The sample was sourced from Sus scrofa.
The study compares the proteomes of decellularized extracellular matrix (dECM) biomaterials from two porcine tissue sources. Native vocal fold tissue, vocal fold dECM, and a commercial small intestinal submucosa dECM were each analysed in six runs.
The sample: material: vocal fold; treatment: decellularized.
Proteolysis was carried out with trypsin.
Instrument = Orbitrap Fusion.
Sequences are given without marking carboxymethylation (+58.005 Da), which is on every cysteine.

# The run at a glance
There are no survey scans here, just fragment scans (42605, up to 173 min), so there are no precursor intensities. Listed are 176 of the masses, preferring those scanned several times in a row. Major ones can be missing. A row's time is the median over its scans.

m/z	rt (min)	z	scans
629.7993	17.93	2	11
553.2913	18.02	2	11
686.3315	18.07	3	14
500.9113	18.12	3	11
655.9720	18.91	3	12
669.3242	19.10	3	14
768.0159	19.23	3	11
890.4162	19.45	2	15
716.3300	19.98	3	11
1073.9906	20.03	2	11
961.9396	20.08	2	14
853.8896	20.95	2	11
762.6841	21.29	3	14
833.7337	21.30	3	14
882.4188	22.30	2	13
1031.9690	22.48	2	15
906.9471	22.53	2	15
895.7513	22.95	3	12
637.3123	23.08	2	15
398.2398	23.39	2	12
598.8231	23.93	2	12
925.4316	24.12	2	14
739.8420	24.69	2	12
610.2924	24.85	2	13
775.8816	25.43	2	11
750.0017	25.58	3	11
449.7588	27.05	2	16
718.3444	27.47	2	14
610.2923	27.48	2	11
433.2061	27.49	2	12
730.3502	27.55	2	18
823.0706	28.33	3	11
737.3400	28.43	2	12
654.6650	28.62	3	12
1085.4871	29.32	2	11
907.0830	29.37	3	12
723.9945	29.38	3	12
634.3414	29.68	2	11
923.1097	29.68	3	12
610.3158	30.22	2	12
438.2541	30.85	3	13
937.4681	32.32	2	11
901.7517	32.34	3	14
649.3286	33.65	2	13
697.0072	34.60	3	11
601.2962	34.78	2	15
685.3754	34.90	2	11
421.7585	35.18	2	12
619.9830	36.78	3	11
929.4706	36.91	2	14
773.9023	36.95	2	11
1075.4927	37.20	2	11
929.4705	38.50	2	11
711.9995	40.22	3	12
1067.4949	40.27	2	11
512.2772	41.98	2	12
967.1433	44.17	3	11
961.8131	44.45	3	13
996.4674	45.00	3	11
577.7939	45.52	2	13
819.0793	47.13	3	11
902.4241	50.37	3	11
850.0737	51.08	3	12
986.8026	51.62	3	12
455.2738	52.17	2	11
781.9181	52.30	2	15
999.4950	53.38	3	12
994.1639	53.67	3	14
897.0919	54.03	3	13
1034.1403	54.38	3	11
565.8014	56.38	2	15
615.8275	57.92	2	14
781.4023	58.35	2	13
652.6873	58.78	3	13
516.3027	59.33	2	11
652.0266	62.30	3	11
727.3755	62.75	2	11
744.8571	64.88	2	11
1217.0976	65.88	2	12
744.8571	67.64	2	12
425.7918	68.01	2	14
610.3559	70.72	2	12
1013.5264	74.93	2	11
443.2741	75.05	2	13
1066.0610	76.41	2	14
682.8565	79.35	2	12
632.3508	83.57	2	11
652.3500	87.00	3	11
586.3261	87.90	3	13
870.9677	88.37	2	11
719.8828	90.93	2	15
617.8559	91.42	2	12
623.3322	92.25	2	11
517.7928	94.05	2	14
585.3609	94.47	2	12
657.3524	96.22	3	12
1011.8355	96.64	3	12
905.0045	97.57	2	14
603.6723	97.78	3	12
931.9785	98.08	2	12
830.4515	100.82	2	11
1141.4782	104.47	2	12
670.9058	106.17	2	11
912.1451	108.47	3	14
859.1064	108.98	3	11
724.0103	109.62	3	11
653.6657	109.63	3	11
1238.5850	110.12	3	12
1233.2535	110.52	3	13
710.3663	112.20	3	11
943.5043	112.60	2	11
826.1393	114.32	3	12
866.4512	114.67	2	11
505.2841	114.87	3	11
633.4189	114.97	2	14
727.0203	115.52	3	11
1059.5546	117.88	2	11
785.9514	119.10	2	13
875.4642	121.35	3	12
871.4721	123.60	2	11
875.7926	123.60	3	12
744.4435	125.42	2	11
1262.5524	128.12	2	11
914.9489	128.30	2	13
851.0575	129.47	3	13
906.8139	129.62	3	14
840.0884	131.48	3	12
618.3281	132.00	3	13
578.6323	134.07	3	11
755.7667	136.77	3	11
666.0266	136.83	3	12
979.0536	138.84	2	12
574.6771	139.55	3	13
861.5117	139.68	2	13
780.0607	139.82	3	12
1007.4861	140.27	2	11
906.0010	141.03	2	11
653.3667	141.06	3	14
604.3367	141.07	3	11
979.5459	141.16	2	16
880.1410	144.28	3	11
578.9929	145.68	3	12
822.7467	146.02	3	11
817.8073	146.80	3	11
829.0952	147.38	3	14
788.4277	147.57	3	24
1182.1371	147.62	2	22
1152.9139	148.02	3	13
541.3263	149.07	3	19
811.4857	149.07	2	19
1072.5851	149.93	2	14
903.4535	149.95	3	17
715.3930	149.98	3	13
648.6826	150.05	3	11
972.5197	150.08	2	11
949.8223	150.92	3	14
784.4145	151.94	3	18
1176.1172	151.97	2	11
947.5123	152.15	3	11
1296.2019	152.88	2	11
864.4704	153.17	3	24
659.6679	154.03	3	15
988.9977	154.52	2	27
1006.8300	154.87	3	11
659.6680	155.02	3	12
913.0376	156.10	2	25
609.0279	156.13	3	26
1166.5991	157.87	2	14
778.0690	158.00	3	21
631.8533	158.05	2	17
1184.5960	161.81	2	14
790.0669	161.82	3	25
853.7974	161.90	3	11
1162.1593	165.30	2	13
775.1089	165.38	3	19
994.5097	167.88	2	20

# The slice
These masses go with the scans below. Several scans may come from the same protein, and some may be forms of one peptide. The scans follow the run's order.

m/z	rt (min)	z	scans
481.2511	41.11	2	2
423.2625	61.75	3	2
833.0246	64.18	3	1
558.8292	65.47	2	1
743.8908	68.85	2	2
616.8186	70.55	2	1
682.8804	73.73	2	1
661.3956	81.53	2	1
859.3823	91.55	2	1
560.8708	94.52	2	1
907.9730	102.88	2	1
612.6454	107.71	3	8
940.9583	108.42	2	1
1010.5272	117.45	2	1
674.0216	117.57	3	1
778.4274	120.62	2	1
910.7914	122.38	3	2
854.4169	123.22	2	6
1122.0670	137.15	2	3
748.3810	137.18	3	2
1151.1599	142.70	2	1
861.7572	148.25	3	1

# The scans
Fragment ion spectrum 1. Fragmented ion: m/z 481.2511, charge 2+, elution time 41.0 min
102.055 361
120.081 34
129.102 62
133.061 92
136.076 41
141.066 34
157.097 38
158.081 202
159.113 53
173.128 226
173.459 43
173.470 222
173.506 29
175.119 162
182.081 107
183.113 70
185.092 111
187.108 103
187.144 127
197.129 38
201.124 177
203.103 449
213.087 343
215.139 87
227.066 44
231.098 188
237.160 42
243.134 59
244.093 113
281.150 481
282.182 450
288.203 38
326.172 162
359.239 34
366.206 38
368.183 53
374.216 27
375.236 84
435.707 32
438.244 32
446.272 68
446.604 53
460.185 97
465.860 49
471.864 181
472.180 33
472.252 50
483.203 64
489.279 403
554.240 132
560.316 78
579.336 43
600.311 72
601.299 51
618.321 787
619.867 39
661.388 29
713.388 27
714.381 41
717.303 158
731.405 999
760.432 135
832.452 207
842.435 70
Candidate: ETLEGREK (80%) or something else (20%)
Protein: Mediator of RNA polymerase II transcription subunit 27 (MED27, Q6Q7J5), if the peptide is right
Annotated peaks:
y4 489.28
y5 618.32
y6 731.41
y6^2 366.21
y7 832.45
b2 231.10
y1-H2O 129.10
y5-H2O 600.31
y5-NH3 601.30
y6-H2O 713.39
y6-NH3 714.38
b2-H2O 213.09
b3-H2O 326.17
a1 102.06
a2 203.10
internal-TL-CO 187.14
internal-TL-H2O 197.13
internal-TL 215.14
internal-LE 243.13

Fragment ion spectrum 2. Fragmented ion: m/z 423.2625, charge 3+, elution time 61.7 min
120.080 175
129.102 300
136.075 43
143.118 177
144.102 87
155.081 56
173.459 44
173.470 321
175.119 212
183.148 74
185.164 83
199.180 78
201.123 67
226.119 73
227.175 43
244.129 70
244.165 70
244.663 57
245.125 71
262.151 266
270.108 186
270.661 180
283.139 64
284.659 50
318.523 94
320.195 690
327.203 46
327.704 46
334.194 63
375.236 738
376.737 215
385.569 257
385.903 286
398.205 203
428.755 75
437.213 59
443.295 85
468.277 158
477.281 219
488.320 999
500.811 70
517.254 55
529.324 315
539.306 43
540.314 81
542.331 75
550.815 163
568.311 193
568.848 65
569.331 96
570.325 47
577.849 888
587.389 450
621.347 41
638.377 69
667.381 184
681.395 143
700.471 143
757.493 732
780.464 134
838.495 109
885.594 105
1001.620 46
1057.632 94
Candidate: LPGDKGLVLLSR (99%)
Protein: Calnexin (CANX, A0A8D1CNX4)
Annotated peaks:
y1 175.12
y2 262.15
y3 375.24
y4 488.32
y4^2 244.66
y5 587.39
y6 700.47
y7 757.49
y8 885.59
y8^2 443.30
y9^2 500.81
y10 1057.63
y10^2 529.32
y11^2 577.85
y11^3 385.57
b6 568.31
b6^2 284.66
b7 681.40
b8 780.46
y2-NH3 245.13
y11-H2O^2 568.85
y11-NH3^2 569.33
a2 183.15
a6 540.31
internal-PG 155.08
internal-LL-CO 199.18
internal-LS 201.12
internal-LL 227.18
internal-DK 244.13
internal-PGD 270.11
internal-PGDK 398.21
y11^3 isotope 385.90

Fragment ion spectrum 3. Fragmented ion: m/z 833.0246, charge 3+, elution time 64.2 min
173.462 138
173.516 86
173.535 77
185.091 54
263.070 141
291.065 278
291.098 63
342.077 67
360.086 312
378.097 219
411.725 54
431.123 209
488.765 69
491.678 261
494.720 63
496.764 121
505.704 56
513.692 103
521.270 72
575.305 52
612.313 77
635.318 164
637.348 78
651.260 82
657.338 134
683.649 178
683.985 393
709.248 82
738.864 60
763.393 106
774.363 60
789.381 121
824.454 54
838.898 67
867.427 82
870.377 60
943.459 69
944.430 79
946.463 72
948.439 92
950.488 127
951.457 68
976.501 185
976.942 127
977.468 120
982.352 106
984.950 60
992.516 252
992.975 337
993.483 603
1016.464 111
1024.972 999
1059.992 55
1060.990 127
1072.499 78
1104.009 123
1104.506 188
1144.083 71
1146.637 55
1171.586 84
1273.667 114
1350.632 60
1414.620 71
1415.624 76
Candidate: CESAPGCGVWQRPM(ox)IDNPNYK (90%)
Protein: Calnexin (CANX, A0A8D1CNX4)
Annotated peaks:
y4 521.27
y5 635.32
y12^2 789.38
y14^2 867.43
y17^2 1024.97
y19^2 1104.01
b2 291.07
b3 378.10
y8-CH4SO 946.46
y17-CH4SO^2 992.98
y17-NH3^2 1016.46
b3-H2O 360.09
b4-H2O 431.12
a2 263.07
y17-CH4SO^2 isotope 993.48
y19^2 isotope 1104.51

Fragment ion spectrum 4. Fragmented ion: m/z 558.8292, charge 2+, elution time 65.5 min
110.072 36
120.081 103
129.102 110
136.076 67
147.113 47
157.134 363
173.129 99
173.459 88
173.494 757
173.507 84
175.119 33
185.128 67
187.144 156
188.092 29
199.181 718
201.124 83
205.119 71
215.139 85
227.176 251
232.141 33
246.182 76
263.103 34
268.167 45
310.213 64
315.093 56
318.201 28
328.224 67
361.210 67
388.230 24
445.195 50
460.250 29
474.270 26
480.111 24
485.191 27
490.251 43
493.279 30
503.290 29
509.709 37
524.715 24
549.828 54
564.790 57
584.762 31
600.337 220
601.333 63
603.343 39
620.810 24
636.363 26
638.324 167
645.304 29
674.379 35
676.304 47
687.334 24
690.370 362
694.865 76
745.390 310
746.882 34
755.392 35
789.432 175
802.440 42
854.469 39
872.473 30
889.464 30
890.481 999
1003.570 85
Candidate: IITVSIEDVK (99%)
Protein: tRNA (cytosine(34)-C(5))-methyltransferase (NSUN2, A0A5G2QSP5)
Annotated peaks:
y1 147.11
y2 246.18
y3 361.21
y4 490.25
y5 603.34
y6 690.37
y7 789.43
y8 890.48
y9 1003.57
b2 227.18
b3 328.22
y1-H2O 129.10
y8-H2O 872.47
y9-H2O^2 493.28
b3-H2O 310.21
a2 199.18
precursor-H2O^2 549.83
internal-TV-CO 173.13
internal-IT-CO 187.14
internal-TV 201.12
internal-IT 215.14
internal-SIED 445.20

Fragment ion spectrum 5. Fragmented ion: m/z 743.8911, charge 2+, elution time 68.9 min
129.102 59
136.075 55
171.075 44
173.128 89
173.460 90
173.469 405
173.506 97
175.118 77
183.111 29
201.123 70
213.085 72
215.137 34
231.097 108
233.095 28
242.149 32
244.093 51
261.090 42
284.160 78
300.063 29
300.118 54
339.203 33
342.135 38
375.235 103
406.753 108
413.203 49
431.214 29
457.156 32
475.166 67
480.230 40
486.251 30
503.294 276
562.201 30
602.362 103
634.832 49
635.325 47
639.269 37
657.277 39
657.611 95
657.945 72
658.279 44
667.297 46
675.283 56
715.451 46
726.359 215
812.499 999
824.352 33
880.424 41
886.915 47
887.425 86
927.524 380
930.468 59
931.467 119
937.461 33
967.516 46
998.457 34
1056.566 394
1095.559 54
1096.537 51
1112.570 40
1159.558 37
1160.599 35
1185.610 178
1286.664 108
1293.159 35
Candidate: LSTEEDPLVQSLR (99%)
Protein: Terpene cyclase/mutase family member (LSS, A0A4X1T3J6)
Annotated peaks:
y1 175.12
y3 375.24
y4 503.29
y5 602.36
y6 715.45
y7 812.50
y7^2 406.75
y8 927.52
y9 1056.57
y10 1185.61
y11 1286.66
b2 201.12
b4 431.21
b6 675.28
y11-H2O^2 634.83
y11-NH3^2 635.33
b2-H2O 183.11
b3-H2O 284.16
b4-H2O 413.20
b6-H2O 657.28
a2 173.13
internal-DP 213.09
internal-TE 231.10
internal-TEED 475.17

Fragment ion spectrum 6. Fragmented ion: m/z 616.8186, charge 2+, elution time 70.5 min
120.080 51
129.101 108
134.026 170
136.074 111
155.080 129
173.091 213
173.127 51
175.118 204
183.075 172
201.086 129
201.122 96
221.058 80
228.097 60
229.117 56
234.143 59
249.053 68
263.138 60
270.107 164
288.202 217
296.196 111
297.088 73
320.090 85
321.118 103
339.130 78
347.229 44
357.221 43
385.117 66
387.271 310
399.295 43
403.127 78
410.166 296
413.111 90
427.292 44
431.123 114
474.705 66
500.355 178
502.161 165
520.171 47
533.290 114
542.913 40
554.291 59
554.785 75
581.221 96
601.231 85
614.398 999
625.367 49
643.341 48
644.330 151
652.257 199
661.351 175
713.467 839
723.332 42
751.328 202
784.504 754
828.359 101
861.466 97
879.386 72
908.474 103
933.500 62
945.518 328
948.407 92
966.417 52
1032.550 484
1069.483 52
Candidate: EASCAVNLVLR (99%)
Protein: non-specific serine/threonine protein kinase (STK39, A0A5G2QZU5)
Annotated peaks:
y1 175.12
y2 288.20
y3 387.27
y4 500.36
y5 614.40
y6 713.47
y7 784.50
y8 945.52
y9 1032.55
b2 201.09
b5 520.17
b2-H2O 183.08
b3-H2O 270.11
b4-H2O 431.12
b5-H2O 502.16
b6-H2O 601.23
b8-H2O 828.36
a2 173.09
internal-SC-CO 221.06
internal-SC 249.05
internal-ASC 320.09

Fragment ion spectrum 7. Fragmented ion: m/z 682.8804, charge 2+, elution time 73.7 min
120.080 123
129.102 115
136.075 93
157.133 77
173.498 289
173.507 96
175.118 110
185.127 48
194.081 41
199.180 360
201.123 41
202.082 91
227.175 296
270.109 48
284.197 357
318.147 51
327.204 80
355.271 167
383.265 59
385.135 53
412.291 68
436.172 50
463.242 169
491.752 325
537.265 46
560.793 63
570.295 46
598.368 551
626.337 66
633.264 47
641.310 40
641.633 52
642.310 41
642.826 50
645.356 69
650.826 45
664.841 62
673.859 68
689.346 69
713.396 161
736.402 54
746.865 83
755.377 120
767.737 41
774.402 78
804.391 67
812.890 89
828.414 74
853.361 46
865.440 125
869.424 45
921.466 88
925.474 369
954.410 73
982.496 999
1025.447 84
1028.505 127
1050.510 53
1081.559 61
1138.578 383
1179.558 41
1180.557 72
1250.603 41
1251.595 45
Candidate: ILGVGPDDPNLVR (99%)
Protein: Terpene cyclase/mutase family member (LSS, A0A4X1T3J6)
Annotated peaks:
y1 175.12
y5 598.37
y6 713.40
y7 828.41
y8 925.47
y8^2 463.24
y9 982.50
y9^2 491.75
y10 1081.56
y11 1138.58
y12^2 626.34
b2 227.18
b3 284.20
b4 383.27
y11-H2O^2 560.79
a2 199.18
a4 355.27
internal-GPD 270.11
internal-NLV 327.20
internal-GPDD 385.14
Another precursor seems to contribute: IAEEFEVELER, 2+, precursor 682.34. Ions: b2 185.13, y5 645.36, y6 774.40, y7 921.47, y8 1050.51, y9 1179.56

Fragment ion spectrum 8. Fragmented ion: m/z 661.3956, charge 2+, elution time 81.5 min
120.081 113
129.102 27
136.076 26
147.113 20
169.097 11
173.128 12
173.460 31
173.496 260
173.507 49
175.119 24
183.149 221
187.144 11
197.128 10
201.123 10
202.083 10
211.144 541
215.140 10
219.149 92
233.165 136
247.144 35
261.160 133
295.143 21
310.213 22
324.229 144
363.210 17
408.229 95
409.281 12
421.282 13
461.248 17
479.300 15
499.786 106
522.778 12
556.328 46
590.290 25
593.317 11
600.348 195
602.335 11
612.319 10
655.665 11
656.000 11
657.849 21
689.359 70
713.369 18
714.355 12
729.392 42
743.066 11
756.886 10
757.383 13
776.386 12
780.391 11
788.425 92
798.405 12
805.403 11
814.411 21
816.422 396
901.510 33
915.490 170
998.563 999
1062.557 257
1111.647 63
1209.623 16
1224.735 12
Candidate: LPIPEQLRDLK (90%)
Protein: Retroelement silencing factor 1 (A0A8D0MII5)
Annotated peaks:
y1 147.11
y7 901.51
y8 998.56
y8^2 499.79
y9 1111.65
y9^2 556.33
b2 211.14
b3 324.23
b4 421.28
y1-H2O 129.10
a2 183.15
Another precursor seems to contribute: LFFVSEPQSIR, 2+, precursor 661.86. Ions: y1 175.12, b2 261.16, b3 408.23, y5 600.35, y6 729.39, y7 816.42, y8 915.49, y9 1062.56, y10 1209.62

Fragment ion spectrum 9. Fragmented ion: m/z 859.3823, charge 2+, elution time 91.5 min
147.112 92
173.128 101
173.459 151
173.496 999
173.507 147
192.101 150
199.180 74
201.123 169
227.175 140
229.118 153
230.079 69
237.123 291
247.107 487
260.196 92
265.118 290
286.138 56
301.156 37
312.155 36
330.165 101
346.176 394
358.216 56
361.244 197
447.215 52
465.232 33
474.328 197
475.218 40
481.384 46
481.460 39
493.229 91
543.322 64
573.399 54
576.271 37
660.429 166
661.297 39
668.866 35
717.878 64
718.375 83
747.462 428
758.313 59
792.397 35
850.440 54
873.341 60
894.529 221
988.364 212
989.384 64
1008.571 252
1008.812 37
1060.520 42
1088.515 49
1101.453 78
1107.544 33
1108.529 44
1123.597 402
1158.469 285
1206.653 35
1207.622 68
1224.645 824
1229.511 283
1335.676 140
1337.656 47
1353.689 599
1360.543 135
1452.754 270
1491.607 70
Candidate: LLMMAGIDDCYTSAR (90%)
Protein: Small ribosomal subunit protein uS5 (RPS2, A0A8D0NC99)
Annotated peaks:
y6 758.31
y7 873.34
y8 988.36
y9 1101.45
y10 1158.47
y11 1229.51
y12 1360.54
y13 1491.61
b2 227.18
b3 358.22
a2 199.18

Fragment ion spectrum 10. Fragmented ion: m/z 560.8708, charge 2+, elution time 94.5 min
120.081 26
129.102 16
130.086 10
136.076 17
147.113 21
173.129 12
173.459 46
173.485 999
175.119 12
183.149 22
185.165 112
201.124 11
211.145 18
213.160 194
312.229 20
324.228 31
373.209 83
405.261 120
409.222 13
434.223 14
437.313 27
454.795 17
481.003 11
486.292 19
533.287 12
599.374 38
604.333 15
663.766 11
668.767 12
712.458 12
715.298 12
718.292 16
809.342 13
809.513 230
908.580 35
Candidate: VLVPILLPEK (99%)
Protein: Mannose-P-dolichol utilization defect 1 protein (MPDU1, F6Q635)
Annotated peaks:
y1 147.11
y3 373.21
y4 486.29
y5 599.37
y6 712.46
y7 809.51
y7^2 405.26
y8 908.58
y8^2 454.80
b2 213.16
b3 312.23
y1-H2O 129.10
y1-NH3 130.09
a2 185.17
internal-PIL 324.23
internal-PILL 437.31

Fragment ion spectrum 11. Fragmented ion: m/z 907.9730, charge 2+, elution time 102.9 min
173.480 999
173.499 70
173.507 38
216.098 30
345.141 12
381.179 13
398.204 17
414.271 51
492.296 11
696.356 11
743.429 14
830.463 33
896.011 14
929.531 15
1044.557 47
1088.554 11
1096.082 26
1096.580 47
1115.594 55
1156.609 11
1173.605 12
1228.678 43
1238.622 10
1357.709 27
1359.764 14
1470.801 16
Candidate: SEGALELADVSSELPGLK (99%)
Protein: tRNA (cytosine(34)-C(5))-methyltransferase (NSUN2, A0A5G2QSP5)
Annotated peaks:
y4 414.27
y7 743.43
y8 830.46
y9 929.53
y10 1044.56
y11 1115.59
y12 1228.68
y13 1357.71
y14 1470.80
b4 345.14

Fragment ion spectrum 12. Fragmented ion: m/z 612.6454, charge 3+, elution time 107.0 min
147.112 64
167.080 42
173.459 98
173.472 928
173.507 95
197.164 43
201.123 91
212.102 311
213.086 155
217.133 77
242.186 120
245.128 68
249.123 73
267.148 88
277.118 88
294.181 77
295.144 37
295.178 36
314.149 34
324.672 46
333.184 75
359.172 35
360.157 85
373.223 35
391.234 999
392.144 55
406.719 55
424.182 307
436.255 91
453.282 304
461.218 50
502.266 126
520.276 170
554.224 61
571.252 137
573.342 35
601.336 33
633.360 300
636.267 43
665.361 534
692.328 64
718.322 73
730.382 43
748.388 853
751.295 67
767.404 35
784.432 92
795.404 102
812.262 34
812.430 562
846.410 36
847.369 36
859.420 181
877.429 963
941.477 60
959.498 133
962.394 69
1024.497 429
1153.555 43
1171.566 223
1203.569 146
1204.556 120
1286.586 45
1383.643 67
Candidate: KIPNPDFFEDLEPFK (99%)
Protein: Calnexin (CANX, A0A8D1CNX4)
Annotated peaks:
y1 147.11
y2 294.18
y3 391.23
y4 520.28
y5 633.36
y6 748.39
y7 877.43
y8 1024.50
y9 1171.57
y10 1286.59
y11 1383.64
y11^2 692.33
b2 242.19
b4 453.28
b6 665.36
b6^2 333.18
b7 812.43
b7^2 406.72
b8 959.50
b10 1203.57
y3-H2O 373.22
y4-H2O 502.27
y6-H2O 730.38
y7-H2O 859.42
y9-H2O 1153.56
b4-NH3 436.26
b6-NH3^2 324.67
b7-NH3 795.40
a7 784.43
internal-PN 212.10
internal-PD 213.09
internal-PF-CO 217.13
internal-PF 245.13
internal-FE-CO 249.12
internal-FF-CO 267.15
internal-FE 277.12
internal-FF 295.14
internal-PDF 360.16
internal-FED 392.14
internal-PNPD 424.18
internal-PNPDF 571.25
internal-PDFFE 636.27
internal-PNPDFF 718.32
internal-PDFFED 751.30

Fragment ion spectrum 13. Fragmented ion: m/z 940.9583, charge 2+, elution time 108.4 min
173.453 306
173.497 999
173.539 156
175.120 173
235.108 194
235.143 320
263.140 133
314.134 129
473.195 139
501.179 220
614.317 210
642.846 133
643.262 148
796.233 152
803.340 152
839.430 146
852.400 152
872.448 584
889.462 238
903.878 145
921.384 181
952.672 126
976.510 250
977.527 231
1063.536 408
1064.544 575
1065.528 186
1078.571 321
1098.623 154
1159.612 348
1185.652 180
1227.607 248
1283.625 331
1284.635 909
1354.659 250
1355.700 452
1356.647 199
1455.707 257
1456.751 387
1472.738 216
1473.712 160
Candidate: VYYTAGYSSPFELLDR (99%)
Protein: Heme-binding protein 2 (HEBP2, A0A8D0JKV3)
Annotated peaks:
y1 175.12
y7 889.46
y8 976.51
y9 1063.54
y11 1283.63
y12 1354.66
y13 1455.71
b2 263.14
y7-NH3 872.45
a2 235.14

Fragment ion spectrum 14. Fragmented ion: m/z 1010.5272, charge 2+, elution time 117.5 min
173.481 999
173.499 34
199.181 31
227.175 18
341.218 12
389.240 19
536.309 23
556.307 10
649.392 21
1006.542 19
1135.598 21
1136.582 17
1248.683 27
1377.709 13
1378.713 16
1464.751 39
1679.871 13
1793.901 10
Candidate: LINSQSELEDEILFLEK (99%)
Protein: Melanoma inhibitory activity protein 2 (MIA2, A0A287A6D5)
Annotated peaks:
y3 389.24
y4 536.31
y5 649.39
y8 1006.54
y9 1135.60
y10 1248.68
y11 1377.71
y12 1464.75
y14 1679.87
y15 1793.90
b2 227.18
b3 341.22
b5 556.31
a2 199.18
y11 isotope 1378.71

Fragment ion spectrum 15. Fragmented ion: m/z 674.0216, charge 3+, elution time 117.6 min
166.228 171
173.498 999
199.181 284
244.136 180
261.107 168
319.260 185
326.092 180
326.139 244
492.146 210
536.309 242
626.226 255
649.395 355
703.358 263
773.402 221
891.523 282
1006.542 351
The same neutral mass as scan 14, in a different charge state and at about the same time. Shared peaks include scan 14's y4, y5 and y8.
Candidate: LINSQSELEDEILFLEK (90%)
Protein: Melanoma inhibitory activity protein 2 (MIA2, A0A287A6D5)
Annotated peaks:
y4 536.31
y5 649.40
y7 891.52
y8 1006.54
a2 199.18

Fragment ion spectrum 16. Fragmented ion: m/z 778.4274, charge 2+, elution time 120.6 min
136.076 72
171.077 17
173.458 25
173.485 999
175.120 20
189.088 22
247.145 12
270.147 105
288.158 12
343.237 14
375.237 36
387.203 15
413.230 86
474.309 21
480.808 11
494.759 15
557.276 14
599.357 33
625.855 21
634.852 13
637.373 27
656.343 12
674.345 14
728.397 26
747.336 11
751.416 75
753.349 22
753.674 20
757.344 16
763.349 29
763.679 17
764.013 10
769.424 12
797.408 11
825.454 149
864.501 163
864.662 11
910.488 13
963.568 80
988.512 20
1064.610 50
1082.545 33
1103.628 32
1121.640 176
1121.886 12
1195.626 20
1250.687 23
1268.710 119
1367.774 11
Candidate: STVFGTVLNYVSLR (99%)
Protein: Terpene cyclase/mutase family member (LSS, A0A4X1T3J6)
Annotated peaks:
y1 175.12
y3 375.24
y4 474.31
y5 637.37
y6 751.42
y7 864.50
y8 963.57
y9 1064.61
y10 1121.64
y11 1268.71
y11^2 634.85
y12 1367.77
b2 189.09
b3 288.16
b10 1082.55
y10-H2O 1103.63
y11-H2O 1250.69
y11-H2O^2 625.86
b2-H2O 171.08
b3-H2O 270.15
precursor-H2O^2 769.42
internal-VF 247.15
immonium Y 136.08

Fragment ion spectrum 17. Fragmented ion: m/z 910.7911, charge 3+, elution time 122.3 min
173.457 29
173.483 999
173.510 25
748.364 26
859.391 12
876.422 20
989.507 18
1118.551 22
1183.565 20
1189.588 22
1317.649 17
Candidate: VSTDQAAAEQLSLVQAELQSQWEAK (90%)
Protein: peptidylprolyl isomerase (A0A8D1RJ64)
Annotated peaks:
y6 748.36
y7 876.42
y8 989.51
y9 1118.55
y10 1189.59
y11 1317.65
y7-NH3 859.39
b12-H2O 1183.57

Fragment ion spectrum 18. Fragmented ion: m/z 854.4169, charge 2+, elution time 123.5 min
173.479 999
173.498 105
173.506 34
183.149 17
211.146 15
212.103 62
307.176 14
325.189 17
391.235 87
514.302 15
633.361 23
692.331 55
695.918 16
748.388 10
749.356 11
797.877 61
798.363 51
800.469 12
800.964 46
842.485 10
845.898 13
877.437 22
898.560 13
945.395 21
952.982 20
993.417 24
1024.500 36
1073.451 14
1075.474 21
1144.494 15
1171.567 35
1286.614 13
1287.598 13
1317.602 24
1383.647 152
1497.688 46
Compared with scan 12, the neutral mass is about 128.10 Da lighter. Shared peaks include scan 12's y5, y6, y7, y8, y9, y10, y11 and y11^2. Moved by the same mass: that scan's b4 to 325.19 (b3 here), b10 to 1075.47 (b9 here).
Candidate: IPNPDFFEDLEPFK (99%)
Protein: Calnexin (CANX, A0A8D1CNX4)
Annotated peaks:
y3 391.24
y5 633.36
y6 748.39
y7 877.44
y8 1024.50
y9 1171.57
y10 1286.61
y11 1383.65
y11^2 692.33
y12 1497.69
y12^2 749.36
y13^2 797.88
b2 211.15
b3 325.19
b9 1075.47
b11 1317.60
b3-H2O 307.18
a2 183.15
precursor-NH3^2 845.90

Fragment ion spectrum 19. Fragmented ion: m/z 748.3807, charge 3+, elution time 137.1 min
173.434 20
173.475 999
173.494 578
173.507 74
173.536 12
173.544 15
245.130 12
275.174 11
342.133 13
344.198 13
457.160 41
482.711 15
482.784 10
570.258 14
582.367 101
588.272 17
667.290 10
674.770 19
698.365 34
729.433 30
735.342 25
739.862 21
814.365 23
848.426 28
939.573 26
Candidate: EDPFVFIPEDDPLFPPIQK (90%)
Protein: tRNA (cytosine(34)-C(5))-methyltransferase (NSUN2, A0A5G2QSP5)
Annotated peaks:
y2 275.17
y5 582.37
y6 729.43
y8 939.57
y12^2 698.37
b3 342.13
b5 588.27
b6 735.34
b7 848.43
b5-H2O 570.26

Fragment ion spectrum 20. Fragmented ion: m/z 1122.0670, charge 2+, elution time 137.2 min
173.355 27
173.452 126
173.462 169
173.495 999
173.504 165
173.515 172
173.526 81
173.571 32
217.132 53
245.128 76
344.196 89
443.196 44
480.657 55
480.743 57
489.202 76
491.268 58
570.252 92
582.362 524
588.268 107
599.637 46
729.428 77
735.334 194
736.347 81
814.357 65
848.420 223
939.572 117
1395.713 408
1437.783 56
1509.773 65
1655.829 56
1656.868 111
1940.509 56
The same neutral mass as scan 19, at another charge and at about the same time. Recurring here: scan 19's b5, b6, b7, y5, y6 and y8.
Candidate: EDPFVFIPEDDPLFPPIQK (90%)
Protein: tRNA (cytosine(34)-C(5))-methyltransferase (NSUN2, A0A5G2QSP5)
Annotated peaks:
y5 582.36
y6 729.43
y8 939.57
y12 1395.71
b4 489.20
b5 588.27
b6 735.33
b7 848.42
b5-H2O 570.25
internal-PFV 344.20
internal-PFVF 491.27

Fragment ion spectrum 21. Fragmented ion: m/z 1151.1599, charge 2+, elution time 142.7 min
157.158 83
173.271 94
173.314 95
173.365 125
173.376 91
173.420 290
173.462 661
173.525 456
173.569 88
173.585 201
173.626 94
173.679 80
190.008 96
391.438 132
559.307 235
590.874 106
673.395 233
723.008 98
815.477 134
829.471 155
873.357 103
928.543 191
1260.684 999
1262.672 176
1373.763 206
Candidate: VGVPVSYLLIPAASYVLPEVSK (60%) or something else (40%)
Protein: Translation initiation factor eIF2B subunit delta (A0A480YH90), if the peptide is right
Annotated peaks:
y5 559.31
y12 1260.68
y13 1373.76
b8 815.48
b9 928.54
internal-PVSYLL 673.40

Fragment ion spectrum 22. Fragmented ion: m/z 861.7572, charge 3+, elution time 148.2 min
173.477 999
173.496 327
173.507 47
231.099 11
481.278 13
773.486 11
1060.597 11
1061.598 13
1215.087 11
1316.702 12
Candidate: MVYSTCSLNPIEDEAVIASLLEK (60%) or something else (40%)
Protein: tRNA (cytosine(34)-C(5))-methyltransferase (NSUN2, A0A5G2QSP5), if the peptide is right
Annotated peaks:
y7 773.49
y12 1316.70

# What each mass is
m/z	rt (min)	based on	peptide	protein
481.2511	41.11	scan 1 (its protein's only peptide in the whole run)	ETLEGREK (uncertain)	MED27, if the peptide is right (rests on one peptide)
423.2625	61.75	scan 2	LPGDKGLVLLSR	CANX
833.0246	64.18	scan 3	CESAPGCGVWQRPM(ox)IDNPNYK	CANX
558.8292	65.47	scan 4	IITVSIEDVK	NSUN2
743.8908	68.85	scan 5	LSTEEDPLVQSLR	LSS
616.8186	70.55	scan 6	EASCAVNLVLR	STK39
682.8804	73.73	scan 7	ILGVGPDDPNLVR	LSS
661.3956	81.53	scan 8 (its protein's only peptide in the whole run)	LPIPEQLRDLK	Retroelement silencing factor 1 (A0A8D0MII5) (rests on one peptide)
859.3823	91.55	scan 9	LLMMAGIDDCYTSAR	RPS2
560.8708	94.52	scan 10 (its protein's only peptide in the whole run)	VLVPILLPEK	MPDU1 (rests on one peptide)
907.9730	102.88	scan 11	SEGALELADVSSELPGLK	NSUN2
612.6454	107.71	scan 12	KIPNPDFFEDLEPFK	CANX
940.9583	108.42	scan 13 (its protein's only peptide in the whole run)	VYYTAGYSSPFELLDR	HEBP2 (rests on one peptide)
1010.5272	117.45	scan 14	LINSQSELEDEILFLEK	MIA2
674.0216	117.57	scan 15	LINSQSELEDEILFLEK	MIA2
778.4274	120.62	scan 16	STVFGTVLNYVSLR	LSS
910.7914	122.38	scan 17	VSTDQAAAEQLSLVQAELQSQWEAK	peptidylprolyl isomerase (A0A8D1RJ64)
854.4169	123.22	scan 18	IPNPDFFEDLEPFK	CANX
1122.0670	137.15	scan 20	EDPFVFIPEDDPLFPPIQK	NSUN2
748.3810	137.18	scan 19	EDPFVFIPEDDPLFPPIQK	NSUN2
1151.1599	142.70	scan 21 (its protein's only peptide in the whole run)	VGVPVSYLLIPAASYVLPEVSK (uncertain)	Translation initiation factor eIF2B subunit delta (A0A480YH90), if the peptide is right (rests on one peptide)
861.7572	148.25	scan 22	MVYSTCSLNPIEDEAVIASLLEK (uncertain)	NSUN2, if the peptide is right

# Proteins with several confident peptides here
- Scans 2, 3, 12 and 18: 4 peptides of Calnexin (CANX, A0A8D1CNX4). These scans cover residues 115-126, 361-381 and 402-416 of its 615 residues.
- Scans 4, 11, 19 and 20: 3 peptides of tRNA (cytosine(34)-C(5))-methyltransferase (NSUN2, A0A5G2QSP5). These scans cover residues 536-553, 714-732 and 816-825 of its 992 residues. Scan 22 may belong here too.
- Scans 5, 7 and 16: 3 peptides of Terpene cyclase/mutase family member (LSS, A0A4X1T3J6). These scans cover residues 150-176 and 249-261 of its 838 residues.